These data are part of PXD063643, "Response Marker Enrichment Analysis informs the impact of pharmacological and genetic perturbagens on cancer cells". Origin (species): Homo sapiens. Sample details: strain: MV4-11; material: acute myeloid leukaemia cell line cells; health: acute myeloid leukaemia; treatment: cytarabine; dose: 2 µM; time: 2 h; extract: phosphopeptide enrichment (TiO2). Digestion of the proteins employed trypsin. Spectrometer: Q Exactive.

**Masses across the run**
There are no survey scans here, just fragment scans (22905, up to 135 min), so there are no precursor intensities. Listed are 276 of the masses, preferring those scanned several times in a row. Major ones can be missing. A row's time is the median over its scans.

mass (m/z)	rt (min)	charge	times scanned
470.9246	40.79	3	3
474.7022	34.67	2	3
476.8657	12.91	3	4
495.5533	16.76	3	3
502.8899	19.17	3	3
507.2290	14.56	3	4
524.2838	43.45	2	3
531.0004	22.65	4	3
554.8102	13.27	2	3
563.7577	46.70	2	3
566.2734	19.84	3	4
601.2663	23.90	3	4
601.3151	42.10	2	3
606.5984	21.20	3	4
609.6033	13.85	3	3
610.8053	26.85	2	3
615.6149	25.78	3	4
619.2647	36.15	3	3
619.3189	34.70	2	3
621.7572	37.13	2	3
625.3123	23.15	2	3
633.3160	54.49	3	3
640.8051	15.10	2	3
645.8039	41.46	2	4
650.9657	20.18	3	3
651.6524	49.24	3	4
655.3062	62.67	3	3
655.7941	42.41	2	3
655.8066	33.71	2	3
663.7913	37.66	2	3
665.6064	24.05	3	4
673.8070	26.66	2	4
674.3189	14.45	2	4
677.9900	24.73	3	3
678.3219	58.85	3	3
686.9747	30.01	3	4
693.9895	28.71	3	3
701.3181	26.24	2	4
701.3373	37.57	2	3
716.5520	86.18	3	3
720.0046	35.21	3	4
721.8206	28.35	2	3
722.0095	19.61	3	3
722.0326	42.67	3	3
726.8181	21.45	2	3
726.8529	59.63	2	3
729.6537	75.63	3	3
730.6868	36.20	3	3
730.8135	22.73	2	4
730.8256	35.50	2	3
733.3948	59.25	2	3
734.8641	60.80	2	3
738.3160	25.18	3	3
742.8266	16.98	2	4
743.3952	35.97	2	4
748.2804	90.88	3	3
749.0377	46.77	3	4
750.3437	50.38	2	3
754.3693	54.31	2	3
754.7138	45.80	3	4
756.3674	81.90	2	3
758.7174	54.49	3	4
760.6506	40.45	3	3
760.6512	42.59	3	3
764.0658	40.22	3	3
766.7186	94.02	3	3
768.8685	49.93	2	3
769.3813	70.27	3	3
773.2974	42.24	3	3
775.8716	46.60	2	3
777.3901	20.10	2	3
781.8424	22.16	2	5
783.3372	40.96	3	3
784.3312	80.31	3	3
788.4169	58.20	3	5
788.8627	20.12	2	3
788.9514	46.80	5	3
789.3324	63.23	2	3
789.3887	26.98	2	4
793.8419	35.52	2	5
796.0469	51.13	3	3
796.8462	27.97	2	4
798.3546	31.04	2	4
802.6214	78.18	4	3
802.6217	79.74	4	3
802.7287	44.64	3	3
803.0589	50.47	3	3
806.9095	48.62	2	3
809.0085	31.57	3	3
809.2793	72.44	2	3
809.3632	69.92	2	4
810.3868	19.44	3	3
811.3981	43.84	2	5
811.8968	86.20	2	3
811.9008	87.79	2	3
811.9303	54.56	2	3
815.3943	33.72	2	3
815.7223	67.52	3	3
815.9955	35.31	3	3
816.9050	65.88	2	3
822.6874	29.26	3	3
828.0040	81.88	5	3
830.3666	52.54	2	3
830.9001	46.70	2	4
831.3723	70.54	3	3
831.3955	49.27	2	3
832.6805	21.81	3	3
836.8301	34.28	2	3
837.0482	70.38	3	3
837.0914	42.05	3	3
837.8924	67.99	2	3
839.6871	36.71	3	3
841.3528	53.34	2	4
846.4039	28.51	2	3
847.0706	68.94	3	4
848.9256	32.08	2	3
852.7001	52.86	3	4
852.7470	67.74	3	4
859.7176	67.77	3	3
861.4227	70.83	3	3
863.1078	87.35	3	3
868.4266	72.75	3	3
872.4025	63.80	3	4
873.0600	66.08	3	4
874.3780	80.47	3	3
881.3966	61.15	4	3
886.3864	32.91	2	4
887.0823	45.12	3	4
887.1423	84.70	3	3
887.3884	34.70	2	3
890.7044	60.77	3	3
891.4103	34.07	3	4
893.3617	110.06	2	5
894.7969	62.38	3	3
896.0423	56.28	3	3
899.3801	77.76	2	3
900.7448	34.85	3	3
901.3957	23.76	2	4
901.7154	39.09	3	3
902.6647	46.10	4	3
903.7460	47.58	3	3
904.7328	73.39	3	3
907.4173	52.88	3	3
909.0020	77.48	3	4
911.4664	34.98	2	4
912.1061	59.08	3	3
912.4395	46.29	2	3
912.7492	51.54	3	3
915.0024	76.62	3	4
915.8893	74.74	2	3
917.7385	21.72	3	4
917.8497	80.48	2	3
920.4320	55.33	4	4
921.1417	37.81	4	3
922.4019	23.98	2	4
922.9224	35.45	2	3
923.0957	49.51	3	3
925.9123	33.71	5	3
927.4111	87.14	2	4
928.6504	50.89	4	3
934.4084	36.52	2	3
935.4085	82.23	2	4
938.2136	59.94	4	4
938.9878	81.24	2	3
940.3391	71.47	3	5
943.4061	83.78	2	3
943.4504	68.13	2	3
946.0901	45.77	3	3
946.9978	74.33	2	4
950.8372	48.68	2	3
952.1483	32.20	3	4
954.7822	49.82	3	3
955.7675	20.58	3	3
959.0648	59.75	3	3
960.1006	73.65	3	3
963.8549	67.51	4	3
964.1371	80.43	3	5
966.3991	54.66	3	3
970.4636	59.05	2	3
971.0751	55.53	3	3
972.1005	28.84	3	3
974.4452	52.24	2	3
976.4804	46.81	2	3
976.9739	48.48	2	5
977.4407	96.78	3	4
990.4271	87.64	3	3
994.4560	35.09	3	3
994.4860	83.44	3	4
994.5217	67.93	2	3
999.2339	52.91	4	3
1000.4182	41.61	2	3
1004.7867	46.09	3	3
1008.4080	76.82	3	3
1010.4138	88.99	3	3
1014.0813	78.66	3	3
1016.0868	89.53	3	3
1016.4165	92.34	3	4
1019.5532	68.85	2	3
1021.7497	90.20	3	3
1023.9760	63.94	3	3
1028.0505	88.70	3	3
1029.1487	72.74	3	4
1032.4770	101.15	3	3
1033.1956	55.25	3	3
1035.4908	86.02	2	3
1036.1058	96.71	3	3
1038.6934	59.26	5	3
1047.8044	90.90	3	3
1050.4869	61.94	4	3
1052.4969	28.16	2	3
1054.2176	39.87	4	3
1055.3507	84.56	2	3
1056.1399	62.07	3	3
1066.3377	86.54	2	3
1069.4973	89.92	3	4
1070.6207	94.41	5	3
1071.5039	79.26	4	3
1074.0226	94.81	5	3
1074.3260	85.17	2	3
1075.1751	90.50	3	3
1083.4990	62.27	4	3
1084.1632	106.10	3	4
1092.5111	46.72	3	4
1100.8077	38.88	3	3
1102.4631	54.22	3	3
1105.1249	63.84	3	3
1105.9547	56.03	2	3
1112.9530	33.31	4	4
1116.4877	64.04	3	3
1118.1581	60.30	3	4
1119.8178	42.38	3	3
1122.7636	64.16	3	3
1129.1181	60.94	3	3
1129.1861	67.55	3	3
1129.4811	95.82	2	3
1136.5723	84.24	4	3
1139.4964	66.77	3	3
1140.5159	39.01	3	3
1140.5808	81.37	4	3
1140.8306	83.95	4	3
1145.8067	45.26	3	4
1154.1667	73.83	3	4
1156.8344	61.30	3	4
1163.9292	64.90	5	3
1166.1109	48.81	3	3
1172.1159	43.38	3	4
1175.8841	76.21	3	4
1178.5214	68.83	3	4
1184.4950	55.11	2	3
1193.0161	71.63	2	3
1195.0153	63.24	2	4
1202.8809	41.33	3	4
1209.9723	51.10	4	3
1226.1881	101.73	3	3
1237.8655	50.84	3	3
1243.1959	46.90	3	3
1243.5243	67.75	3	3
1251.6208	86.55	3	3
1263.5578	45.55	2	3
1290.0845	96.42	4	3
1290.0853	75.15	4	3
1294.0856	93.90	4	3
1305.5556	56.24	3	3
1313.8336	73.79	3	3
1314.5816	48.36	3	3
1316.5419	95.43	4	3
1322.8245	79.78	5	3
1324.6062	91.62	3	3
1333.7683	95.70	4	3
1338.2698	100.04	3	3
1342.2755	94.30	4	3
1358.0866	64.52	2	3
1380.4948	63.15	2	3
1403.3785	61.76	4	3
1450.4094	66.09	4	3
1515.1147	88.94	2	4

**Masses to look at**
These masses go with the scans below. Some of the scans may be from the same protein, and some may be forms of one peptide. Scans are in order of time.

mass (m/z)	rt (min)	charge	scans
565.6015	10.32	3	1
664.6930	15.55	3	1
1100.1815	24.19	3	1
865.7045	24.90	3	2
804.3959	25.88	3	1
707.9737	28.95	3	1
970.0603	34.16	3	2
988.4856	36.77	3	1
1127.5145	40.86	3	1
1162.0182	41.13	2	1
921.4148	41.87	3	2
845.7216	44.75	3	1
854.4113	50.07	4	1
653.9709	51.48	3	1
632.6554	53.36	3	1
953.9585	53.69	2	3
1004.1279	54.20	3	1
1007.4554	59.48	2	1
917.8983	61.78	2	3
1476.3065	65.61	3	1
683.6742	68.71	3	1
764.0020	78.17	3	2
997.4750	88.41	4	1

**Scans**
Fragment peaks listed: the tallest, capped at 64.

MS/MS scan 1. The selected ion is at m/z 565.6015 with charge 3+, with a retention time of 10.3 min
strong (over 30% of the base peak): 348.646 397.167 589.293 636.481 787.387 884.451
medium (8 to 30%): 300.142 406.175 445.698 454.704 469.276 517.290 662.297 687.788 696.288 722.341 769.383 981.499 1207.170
Leading candidate: KHS(ph)PSPPPPTPTESR
Probability: 0.50
Other candidates: KHSPS(ph)PPPPTPTESR (prob. 0.35)
The site of the modification is ambiguous.
Peaks accounted for (first sequence):
348.646,b6-H2O(2+)
397.167,b7-H2O(2+)
406.175,b7(2+)
445.698,b8-H2O(2+)
454.704,b8(2+)
589.293,y5
696.288,b6-H2O
769.383,y7-H2O
787.387,y7
884.451,y8
981.499,y9

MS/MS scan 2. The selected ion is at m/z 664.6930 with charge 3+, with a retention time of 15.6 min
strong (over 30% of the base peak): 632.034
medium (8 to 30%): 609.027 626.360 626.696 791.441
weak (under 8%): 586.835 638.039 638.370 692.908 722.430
Leading candidate: S(ph)VGQRPVPGVGRPKPQPR
Probability: 0.60
Other candidates: other (prob. 0.40)
Peaks accounted for:
586.835,b12-H3PO4(2+)
609.027,y17(3+)
632.034,prec-H3PO4(3+)
692.908,y13(2+)
722.430,y6

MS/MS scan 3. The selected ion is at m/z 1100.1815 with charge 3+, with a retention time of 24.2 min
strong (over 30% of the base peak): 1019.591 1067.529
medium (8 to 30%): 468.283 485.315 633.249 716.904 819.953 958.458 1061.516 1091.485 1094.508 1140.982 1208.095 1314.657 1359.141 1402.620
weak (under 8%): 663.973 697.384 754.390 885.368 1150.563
Leading candidate: SLENETLNKEEDC(cam)HS(ph)PTSKPPKPDQPLK
Probability: 0.85
Other candidates: other (prob. 0.15)
Peaks accounted for:
468.283,y4-NH3
485.315,y4
697.384,y6
716.904,y13(2+)
819.953,y15-H3PO4(2+)
1019.591,y9
1067.529,prec-H3PO4(3+)
1091.485,b19-H3PO4(2+)
1094.508,prec-NH3(3+)
1150.563,y20-H3PO4(2+)
1314.657,y23-H3PO4(2+)
1402.620,b12

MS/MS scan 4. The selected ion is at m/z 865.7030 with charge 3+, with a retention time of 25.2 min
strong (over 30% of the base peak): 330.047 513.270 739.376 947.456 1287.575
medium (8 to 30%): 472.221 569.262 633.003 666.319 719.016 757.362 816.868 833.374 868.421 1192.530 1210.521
Leading candidate: REEGPPPPSPDGASS(ph)DAEPEPPSGR
Probability: 0.60
Other candidates: REEGPPPPSPDGAS(ph)SDAEPEPPSGR (prob. 0.25); other (prob. 0.15)
The site of the modification is ambiguous.
Peaks accounted for (first sequence):
472.221,b4
513.270,y5
569.262,b5
666.319,b6
739.376,y7
868.421,y8
947.456,b9
1210.521,y12-H3PO4
1287.575,b13

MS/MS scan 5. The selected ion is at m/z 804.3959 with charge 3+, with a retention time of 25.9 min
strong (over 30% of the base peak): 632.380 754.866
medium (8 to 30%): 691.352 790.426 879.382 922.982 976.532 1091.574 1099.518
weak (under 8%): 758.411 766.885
Leading candidate: TIANS(ph)PSKPSEKDSVVSLESQK
Probability: 0.70
Other candidates: T(ph)IANSPSKPSEKDSVVSLESQK (prob. 0.15)
The site of the modification is ambiguous.
Peaks accounted for (first sequence):
691.352,y6
766.885,y14(2+)
790.426,y7
879.382,b8
922.982,y17(2+)
976.532,y9
1091.574,y10

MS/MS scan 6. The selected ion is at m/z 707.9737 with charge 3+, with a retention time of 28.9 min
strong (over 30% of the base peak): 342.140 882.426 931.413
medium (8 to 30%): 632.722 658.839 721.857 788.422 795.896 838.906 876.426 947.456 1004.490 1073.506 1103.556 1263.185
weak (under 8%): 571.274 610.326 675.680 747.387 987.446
Leading candidate: MESSFGS(ph)PSKQESSESLPK
Probability: 0.90
Other candidates: none in contention
Peaks accounted for:
658.839,y12(2+)
721.857,y14-H3PO4(2+)
747.387,y7
838.906,y16-H3PO4(2+)
876.426,y8
882.426,y17-H3PO4(2+)
931.413,y17(2+)
1004.490,y9

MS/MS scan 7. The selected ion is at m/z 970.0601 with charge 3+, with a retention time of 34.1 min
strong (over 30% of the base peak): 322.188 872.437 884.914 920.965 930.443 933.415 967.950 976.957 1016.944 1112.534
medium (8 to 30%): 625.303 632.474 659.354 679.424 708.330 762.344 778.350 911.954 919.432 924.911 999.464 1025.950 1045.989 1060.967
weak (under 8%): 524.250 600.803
Leading candidate: VDSSTNSS(ph)PSPQQSESLS(ph)PAHTSDFR
Probability: 0.40
Other candidates: VDSS(ph)TNSSPSPQQSESLS(ph)PAHTSDFR (prob. 0.10); VDS(ph)STNSSPSPQQSESLS(ph)PAHTSDFR (prob. 0.10); VDSSTNS(ph)SPSPQQSESLS(ph)PAHTSDFR (prob. 0.10); other (prob. 0.30)
The site of the modification is ambiguous.
Peaks accounted for (first sequence):
322.188,y2
524.250,y4
625.303,y5
708.330,y13-H3PO4(2+)
762.344,y6
884.914,y16-H3PO4(2+)
924.911,y16-H2O(2+)
930.443,y8
976.957,y18-H3PO4(2+)
999.464,y9-H3PO4
1016.944,y18-H2O(2+)
1025.950,y18(2+)
1112.534,y10-H3PO4

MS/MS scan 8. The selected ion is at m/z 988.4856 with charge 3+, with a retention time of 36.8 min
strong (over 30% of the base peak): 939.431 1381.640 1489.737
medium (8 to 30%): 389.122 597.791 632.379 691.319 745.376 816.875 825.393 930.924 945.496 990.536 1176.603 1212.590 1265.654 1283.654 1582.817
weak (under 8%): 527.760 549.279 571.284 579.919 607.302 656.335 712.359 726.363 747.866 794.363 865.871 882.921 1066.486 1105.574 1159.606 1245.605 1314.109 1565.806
Leading candidate: KQEGPATQVDSAVGTLPATS(ph)PQSTSVQAK
Probability: 0.75
Other candidates: KQEGPATQVDSAVGTLPAT(ph)SPQSTSVQAK (prob. 0.10)
The site of the modification is ambiguous.
Peaks accounted for (first sequence):
527.760,b10(2+)
571.284,b11(2+)
597.791,b12-H2O(2+)
656.335,b13(2+)
691.319,y13(2+)
712.359,b7
726.363,b15-H2O(2+)
747.866,y14(2+)
945.496,y9
1212.590,b12
1283.654,y13-H3PO4
1381.640,y13
1565.806,b16-NH3
1582.817,b16

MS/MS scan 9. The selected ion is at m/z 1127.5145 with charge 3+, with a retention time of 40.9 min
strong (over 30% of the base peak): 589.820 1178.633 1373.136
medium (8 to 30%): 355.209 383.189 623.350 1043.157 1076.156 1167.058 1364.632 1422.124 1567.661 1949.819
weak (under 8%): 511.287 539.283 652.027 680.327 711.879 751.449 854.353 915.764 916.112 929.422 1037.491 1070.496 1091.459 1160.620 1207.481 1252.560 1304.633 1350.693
Leading candidate: GVPNGIPAEDSEQLAS(ph)GQEAGDPGC(cam)LKPLHEK
Probability: 0.50
Other candidates: GVPNGIPAEDS(ph)EQLASGQEAGDPGC(cam)LKPLHEK (prob. 0.10); other (prob. 0.40)
The site of the modification is ambiguous.
Peaks accounted for (first sequence):
589.820,y10(2+)
623.350,y5
751.449,y6
1037.491,b11
1160.620,y10-H2O
1167.058,y22-H3PO4(2+)
1178.633,y10
1350.693,y12
1373.136,y26-H3PO4(2+)
1422.124,y26(2+)

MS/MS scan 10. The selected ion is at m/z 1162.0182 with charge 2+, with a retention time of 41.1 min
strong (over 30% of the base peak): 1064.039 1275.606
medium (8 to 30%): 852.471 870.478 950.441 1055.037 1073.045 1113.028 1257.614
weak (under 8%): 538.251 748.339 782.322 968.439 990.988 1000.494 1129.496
Leading candidate: RLS(ph)S(ph)ASTGKPPLSVEDDFEK
Probability: 0.10
Other candidates: RLS(ph)SAS(ph)TGKPPLSVEDDFEK (prob. 0.10); RLSS(ph)AS(ph)TGKPPLSVEDDFEK (prob. 0.10); RLSS(ph)AST(ph)GKPPLSVEDDFEK (prob. 0.05); other (prob. 0.65)
The site of the modification is ambiguous.
Peaks accounted for (first sequence):
538.251,y4
782.322,y6
950.441,b9-H3PO4
968.439,y8
1113.028,prec-H3PO4(2+)
1257.614,b12-H3PO4
1275.606,y11

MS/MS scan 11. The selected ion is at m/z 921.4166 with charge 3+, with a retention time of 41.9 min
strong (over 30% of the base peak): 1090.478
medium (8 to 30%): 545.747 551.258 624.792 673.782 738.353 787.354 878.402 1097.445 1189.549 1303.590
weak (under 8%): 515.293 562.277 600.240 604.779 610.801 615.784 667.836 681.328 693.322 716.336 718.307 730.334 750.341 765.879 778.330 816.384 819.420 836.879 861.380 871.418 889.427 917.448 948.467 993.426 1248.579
Leading candidate: ARPPSEHNT(ph)EFLNVPDQGMAGMQR
Probability: 0.55
Other candidates: ARPPS(ph)EHNTEFLNVPDQGMAGMQR (prob. 0.35)
The site of the modification is ambiguous.
Peaks accounted for (first sequence):
545.747,y10(2+)
551.258,b10-H3PO4(2+)
562.277,y5
600.240,b10(2+)
624.792,b11-H3PO4(2+)
673.782,b11(2+)
681.328,b12-H3PO4(2+)
693.322,y6
730.334,b12(2+)
738.353,b13-H3PO4(2+)
750.341,y7
778.330,b13-H2O(2+)
787.354,b13(2+)
836.879,b14(2+)
861.380,y8-NH3
871.418,b8-H2O
878.402,y8
889.427,b8
993.426,y9
1090.478,y10
1189.549,y11
1248.579,b11-H3PO4
1303.590,y12

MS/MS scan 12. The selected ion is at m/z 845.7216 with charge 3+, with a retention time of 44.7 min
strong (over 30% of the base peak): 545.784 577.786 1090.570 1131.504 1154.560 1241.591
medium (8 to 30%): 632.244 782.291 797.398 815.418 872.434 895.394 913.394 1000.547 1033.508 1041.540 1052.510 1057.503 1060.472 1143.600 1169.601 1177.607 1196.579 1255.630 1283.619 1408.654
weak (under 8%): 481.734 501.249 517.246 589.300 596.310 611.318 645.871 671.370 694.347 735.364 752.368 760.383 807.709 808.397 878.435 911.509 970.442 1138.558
Leading candidate: RQS(ph)FGGSLFAYSPGGAHGM(ox)LSSPK
Probability: 0.80
Other candidates: RQSFGGS(ph)LFAYSPGGAHGM(ox)LSSPK (prob. 0.10)
The site of the modification is ambiguous.
Peaks accounted for (first sequence):
501.249,b4-H3PO4
545.784,y12-CH4SO(2+)
577.786,y12(2+)
671.370,y7-CH4SO
735.364,y7
782.291,b7-H2O
815.418,b8-H3PO4
872.434,y8
895.394,b8-H2O
913.394,b8
1033.508,b10-H3PO4
1057.503,y11
1060.472,b9
1090.570,y12-CH4SO
1131.504,b10
1154.560,y12
1196.579,b11-H3PO4
1241.591,y13
1283.619,b12-H3PO4

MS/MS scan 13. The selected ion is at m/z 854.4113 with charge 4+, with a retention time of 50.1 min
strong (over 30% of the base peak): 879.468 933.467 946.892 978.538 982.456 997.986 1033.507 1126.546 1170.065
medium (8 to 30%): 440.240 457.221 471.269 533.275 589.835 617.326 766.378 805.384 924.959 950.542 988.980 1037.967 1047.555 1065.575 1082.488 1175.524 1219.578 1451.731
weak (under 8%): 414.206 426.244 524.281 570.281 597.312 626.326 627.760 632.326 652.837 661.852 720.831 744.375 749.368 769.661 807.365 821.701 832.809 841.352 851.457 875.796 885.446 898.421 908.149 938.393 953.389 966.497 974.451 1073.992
Leading candidate: EGRPPATGLVSWAEPEQRPEASVQFGS(ph)PQAR
Probability: 0.90
Other candidates: none in contention
Peaks accounted for:
440.240,b9(2+)
471.269,y4
524.281,b11-H2O(2+)
597.312,y6-H3PO4
617.326,b12-H2O(2+)
626.326,b12(2+)
652.837,b13-H2O(2+)
661.852,b13(2+)
744.375,y7-H3PO4
749.368,b8-NH3
766.378,b8
805.384,y14(2+)
879.468,b9
933.467,y17-H3PO4(2+)
950.542,a10
953.389,y8-NH3
978.538,b10
982.456,y17(2+)
997.986,y18-H3PO4(2+)
1033.507,y19-H3PO4(2+)
1037.967,y18-H2O(2+)
1047.555,b11-H2O
1065.575,b11
1073.992,y19-NH3(2+)
1082.488,y19(2+)
1126.546,y20-H3PO4(2+)
1170.065,y21-H3PO4(2+)
1175.524,y20(2+)
1219.578,y22-H3PO4(2+)
1451.731,b14

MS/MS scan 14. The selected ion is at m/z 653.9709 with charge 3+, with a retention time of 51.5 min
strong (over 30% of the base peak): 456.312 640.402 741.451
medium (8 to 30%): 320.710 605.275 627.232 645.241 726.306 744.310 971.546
Leading candidate: ANSTSDS(ph)VFTETPSPVLK
Probability: 0.30
Other candidates: ANSTS(ph)DSVFTETPSPVLK (prob. 0.25); ANS(ph)TSDSVFTETPSPVLK (prob. 0.20); ANST(ph)SDSVFTETPSPVLK (prob. 0.15)
The site of the modification is ambiguous.
Peaks accounted for (first sequence):
320.710,y6(2+)
456.312,y4
640.402,y6
645.241,b7-H3PO4
741.451,y7
744.310,b8-H3PO4
971.546,y9

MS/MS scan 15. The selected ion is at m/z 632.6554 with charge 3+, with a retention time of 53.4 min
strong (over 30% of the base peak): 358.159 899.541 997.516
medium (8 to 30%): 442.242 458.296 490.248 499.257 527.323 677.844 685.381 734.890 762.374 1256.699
Leading candidate: NNTVIDELPFKS(ph)PITK
Probability: 0.90
Other candidates: none in contention
Peaks accounted for:
358.159,IDE internal
458.296,y4
490.248,y8-H2O(2+)
499.257,y8(2+)
527.323,y5-H3PO4
677.844,y11(2+)
685.381,y12-H3PO4(2+)
899.541,y8-H3PO4
997.516,y8
1256.699,y11-H3PO4

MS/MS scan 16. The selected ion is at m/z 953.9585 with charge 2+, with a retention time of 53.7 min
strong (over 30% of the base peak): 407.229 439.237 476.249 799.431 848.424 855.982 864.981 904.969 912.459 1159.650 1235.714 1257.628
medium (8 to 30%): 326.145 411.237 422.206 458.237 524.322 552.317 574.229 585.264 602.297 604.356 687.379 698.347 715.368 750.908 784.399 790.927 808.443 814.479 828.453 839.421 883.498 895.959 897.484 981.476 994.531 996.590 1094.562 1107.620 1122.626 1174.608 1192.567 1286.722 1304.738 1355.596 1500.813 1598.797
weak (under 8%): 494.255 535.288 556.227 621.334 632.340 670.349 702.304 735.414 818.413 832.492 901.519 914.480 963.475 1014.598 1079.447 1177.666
Leading candidate: IPGGNIYIS(ph)PLKS(ph)PYK
Probability: 0.99
Other candidates: none in contention
Peaks accounted for:
326.145,PGGN internal
407.229,y3
411.237,a5
422.206,b5-NH3
439.237,b5
476.249,y4-H3PO4
524.322,a6
535.288,b6-NH3
552.317,b6
556.227,y4-H2O
574.229,y4
602.297,PGGNIY internal
604.356,y5-H3PO4
687.379,a7
698.347,b7-NH3
715.368,b7
814.479,y7-H3PO4
828.453,b8
848.424,y15-H3PO4(2+)
897.484,b9-H3PO4
904.969,prec-H3PO4(2+)
912.459,y7
981.476,y8-H3PO4
994.531,b10-H3PO4
1079.447,y8
1094.562,y9-H3PO4
1107.620,b11-H3PO4
1235.714,b12-H3PO4
1257.628,y10-H3PO4
1355.596,y10
1598.797,y14-H3PO4

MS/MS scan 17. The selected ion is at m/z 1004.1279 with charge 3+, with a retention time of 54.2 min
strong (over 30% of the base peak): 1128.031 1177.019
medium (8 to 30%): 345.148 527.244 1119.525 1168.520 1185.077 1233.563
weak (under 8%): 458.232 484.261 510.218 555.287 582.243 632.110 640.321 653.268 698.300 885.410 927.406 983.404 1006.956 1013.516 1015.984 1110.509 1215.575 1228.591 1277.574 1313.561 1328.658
Leading candidate: SQELSLPQDLEDTQLSDKGC(cam)LAGGGS(ph)PK
Probability: 0.90
Other candidates: none in contention
Peaks accounted for:
527.244,b5-H2O
555.287,y7-H3PO4
653.268,y7
698.300,PQDLED internal
983.404,y10
1006.956,y19(2+)
1013.516,y11-H3PO4
1128.031,y22-H3PO4(2+)
1168.520,y22-NH3(2+)
1177.019,y22(2+)
1215.575,y13-H3PO4
1233.563,y23(2+)
1313.561,y13
1328.658,y14-H3PO4

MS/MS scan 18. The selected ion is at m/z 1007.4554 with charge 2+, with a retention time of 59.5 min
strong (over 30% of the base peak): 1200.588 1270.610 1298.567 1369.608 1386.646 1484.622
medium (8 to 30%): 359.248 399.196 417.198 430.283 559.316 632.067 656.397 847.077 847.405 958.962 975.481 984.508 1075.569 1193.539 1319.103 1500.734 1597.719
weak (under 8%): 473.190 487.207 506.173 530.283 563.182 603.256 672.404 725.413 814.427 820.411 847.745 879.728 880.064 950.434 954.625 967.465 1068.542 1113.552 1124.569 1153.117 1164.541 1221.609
Leading candidate: SESLIDASEDS(ph)QLEAAIR
Probability: 0.99
Other candidates: none in contention
Peaks accounted for:
417.198,b4
430.283,y4
530.283,b5
559.316,y5
672.404,y6
950.434,y8-NH3
967.465,y8
984.508,y9-H3PO4
1113.552,y10-H3PO4
1193.539,y10-H2O
1200.588,y11-H3PO4
1298.567,y11
1369.608,y12
1386.646,y13-H3PO4
1484.622,y13
1597.719,y14

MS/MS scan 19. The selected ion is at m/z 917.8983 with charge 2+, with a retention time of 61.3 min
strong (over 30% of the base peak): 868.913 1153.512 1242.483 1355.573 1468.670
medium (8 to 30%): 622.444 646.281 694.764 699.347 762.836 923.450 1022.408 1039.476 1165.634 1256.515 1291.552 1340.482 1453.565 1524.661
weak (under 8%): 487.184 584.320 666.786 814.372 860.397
Leading candidate: LVSFHDDS(ph)DEDLLHI
Probability: 0.99
Other candidates: none in contention
Peaks accounted for:
584.320,b5
694.764,y11(2+)
699.347,b6
762.836,y13-H3PO4(2+)
814.372,b7
868.913,prec-H3PO4(2+)
923.450,y8-H3PO4
1153.512,y10-H3PO4
1242.483,b11-H3PO4
1340.482,b11
1355.573,b12-H3PO4
1453.565,b12
1468.670,b13-H3PO4
1524.661,y13-H3PO4

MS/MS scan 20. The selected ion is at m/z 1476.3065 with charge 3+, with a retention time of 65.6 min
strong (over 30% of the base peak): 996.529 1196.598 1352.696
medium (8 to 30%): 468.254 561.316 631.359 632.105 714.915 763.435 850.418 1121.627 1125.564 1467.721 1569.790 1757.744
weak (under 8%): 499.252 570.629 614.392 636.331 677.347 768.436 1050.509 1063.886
Leading candidate: LSNPQIEWQNSTIDS(ph)EDGEQFDNMTDGVAEPMHGSLAGVK
Probability: 0.20
Other candidates: LSNPQIEWQNS(ph)TIDSEDGEQFDNMTDGVAEPMHGSLAGVK (prob. 0.20); LSNPQIEWQNST(ph)IDSEDGEQFDNMTDGVAEPMHGSLAGVK (prob. 0.10); LS(ph)NPQIEWQNSTIDSEDGEQFDNMTDGVAEPMHGSLAGVK (prob. 0.10); other (prob. 0.40)
The site of the modification is ambiguous.
Peaks accounted for (first sequence):
636.331,b6-NH3
768.436,y8
850.418,y17(2+)
996.529,y10
1125.564,y11
1196.598,y12
1352.696,y14
1467.721,y15

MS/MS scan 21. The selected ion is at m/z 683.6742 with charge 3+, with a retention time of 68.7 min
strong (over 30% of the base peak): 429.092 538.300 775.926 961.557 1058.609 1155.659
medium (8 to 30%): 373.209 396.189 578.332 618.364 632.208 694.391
Leading candidate: ATDIPASAS(ph)PPPVAGVPFFK
Probability: 0.70
Other candidates: ATDIPAS(ph)ASPPPVAGVPFFK (prob. 0.15)
The site of the modification is ambiguous.
Peaks accounted for (first sequence):
538.300,y4
578.332,y11(2+)
694.391,y6
775.926,y16-H3PO4(2+)
961.557,y9
1058.609,y10
1155.659,y11

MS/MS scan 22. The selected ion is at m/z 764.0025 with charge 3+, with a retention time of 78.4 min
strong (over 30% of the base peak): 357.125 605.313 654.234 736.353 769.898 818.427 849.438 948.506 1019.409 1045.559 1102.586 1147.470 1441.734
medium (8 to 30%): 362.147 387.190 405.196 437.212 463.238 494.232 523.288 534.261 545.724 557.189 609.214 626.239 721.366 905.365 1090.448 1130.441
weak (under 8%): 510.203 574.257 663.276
Leading candidate: (pyro)-QMNMS(ph)PPPGNAGPVIMSIEEK
Probability: 0.99
Other candidates: none in contention
Peaks accounted for:
357.125,b3
387.190,y3-H2O
405.196,y3
437.212,PPGNA internal
494.232,PPGNAG internal
523.288,y9(2+)
557.189,b5-H3PO4
605.313,y5
654.234,b6-H3PO4
721.366,y14(2+)
736.353,y6
769.898,y15(2+)
818.427,y16(2+)
849.438,y7
905.365,b9-H3PO4
948.506,y8
1019.409,b10-H3PO4
1045.559,y9
1090.448,b11-H3PO4
1102.586,y10
1147.470,b12-H3PO4
1441.734,y14

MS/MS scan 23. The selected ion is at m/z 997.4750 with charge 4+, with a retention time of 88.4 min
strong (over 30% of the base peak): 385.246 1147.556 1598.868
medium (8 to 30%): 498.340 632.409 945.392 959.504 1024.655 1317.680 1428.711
Leading candidate: GLVGGQEEASQEAGLPAGAGPS(ph)PTFPALGIGMDSC(cam)VIPLR
Probability: 0.40
Other candidates: GLVGGQEEAS(ph)QEAGLPAGAGPSPTFPALGIGMDSC(cam)VIPLR (prob. 0.10); GLVGGQEEASQEAGLPAGAGPSPT(ph)FPALGIGMDSC(cam)VIPLR (prob. 0.05); other (prob. 0.45)
The site of the modification is ambiguous.
Peaks accounted for (first sequence):
498.340,y4
959.504,y8
1147.556,y10
1317.680,y12
1598.868,y15

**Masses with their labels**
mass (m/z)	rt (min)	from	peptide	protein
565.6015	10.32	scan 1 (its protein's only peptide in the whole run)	KHS(ph)PSPPPPTPTESR (site uncertain)	SMARCC1 (rests on one peptide)
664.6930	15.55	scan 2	S(ph)VGQRPVPGVGRPKPQPR (uncertain)	MYO1F, if the peptide is right
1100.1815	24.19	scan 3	SLENETLNKEEDC(cam)HS(ph)PTSKPPKPDQPLK	EIF4B
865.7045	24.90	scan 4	REEGPPPPSPDGASS(ph)DAEPEPPSGR (site uncertain)	SMC4
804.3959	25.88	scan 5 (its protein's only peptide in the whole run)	TIANS(ph)PSKPSEKDSVVSLESQK (site uncertain)	SRFBP1 (rests on one peptide)
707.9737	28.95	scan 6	MESSFGS(ph)PSKQESSESLPK	ATF7IP
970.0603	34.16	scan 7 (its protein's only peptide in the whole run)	VDSSTNSS(ph)PSPQQSESLS(ph)PAHTSDFR (only a guess)	BCL7B, if the peptide is right (rests on one peptide)
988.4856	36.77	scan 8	KQEGPATQVDSAVGTLPATS(ph)PQSTSVQAK (site uncertain)	a variant or close relative of TCOF1
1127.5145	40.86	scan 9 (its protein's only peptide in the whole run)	GVPNGIPAEDSEQLAS(ph)GQEAGDPGC(cam)LKPLHEK (uncertain)	ITGAL, if the peptide is right (rests on one peptide)
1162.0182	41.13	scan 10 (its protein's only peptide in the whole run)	RLS(ph)S(ph)ASTGKPPLSVEDDFEK (only a guess)	ZC3H11A (or a close relative), if the peptide is right (rests on one peptide)
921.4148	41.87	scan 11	ARPPSEHNT(ph)EFLNVPDQGMAGMQR (site uncertain)	MYO1F
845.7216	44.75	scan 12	RQS(ph)FGGSLFAYSPGGAHGM(ox)LSSPK (site uncertain)	ARID3A
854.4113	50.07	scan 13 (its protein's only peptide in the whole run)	EGRPPATGLVSWAEPEQRPEASVQFGS(ph)PQAR	C16orf54 (rests on one peptide)
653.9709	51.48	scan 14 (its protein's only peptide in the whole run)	ANSTSDS(ph)VFTETPSPVLK (site uncertain)	CDC42EP3 (rests on one peptide)
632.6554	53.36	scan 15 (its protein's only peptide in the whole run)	NNTVIDELPFKS(ph)PITK	GAB2 (rests on one peptide)
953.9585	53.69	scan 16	IPGGNIYIS(ph)PLKS(ph)PYK	RB1
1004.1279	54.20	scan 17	SQELSLPQDLEDTQLSDKGC(cam)LAGGGS(ph)PK	CARD9
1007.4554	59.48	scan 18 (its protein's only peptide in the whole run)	SESLIDASEDS(ph)QLEAAIR	UBXN7 (rests on one peptide)
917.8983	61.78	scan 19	LVSFHDDS(ph)DEDLLHI	IGF2R
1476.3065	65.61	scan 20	LSNPQIEWQNSTIDS(ph)EDGEQFDNMTDGVAEPMHGSLAGVK (only a guess)	ADNP, if the peptide is right
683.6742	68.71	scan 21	ATDIPASAS(ph)PPPVAGVPFFK (site uncertain)	ZNF687
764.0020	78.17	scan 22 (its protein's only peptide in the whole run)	(pyro)-QMNMS(ph)PPPGNAGPVIMSIEEK	PABPN1 (or a close relative) (rests on one peptide)
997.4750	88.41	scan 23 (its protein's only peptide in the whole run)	GLVGGQEEASQEAGLPAGAGPS(ph)PTFPALGIGMDSC(cam)VIPLR (only a guess)	SEPHS2, if the peptide is right (rests on one peptide)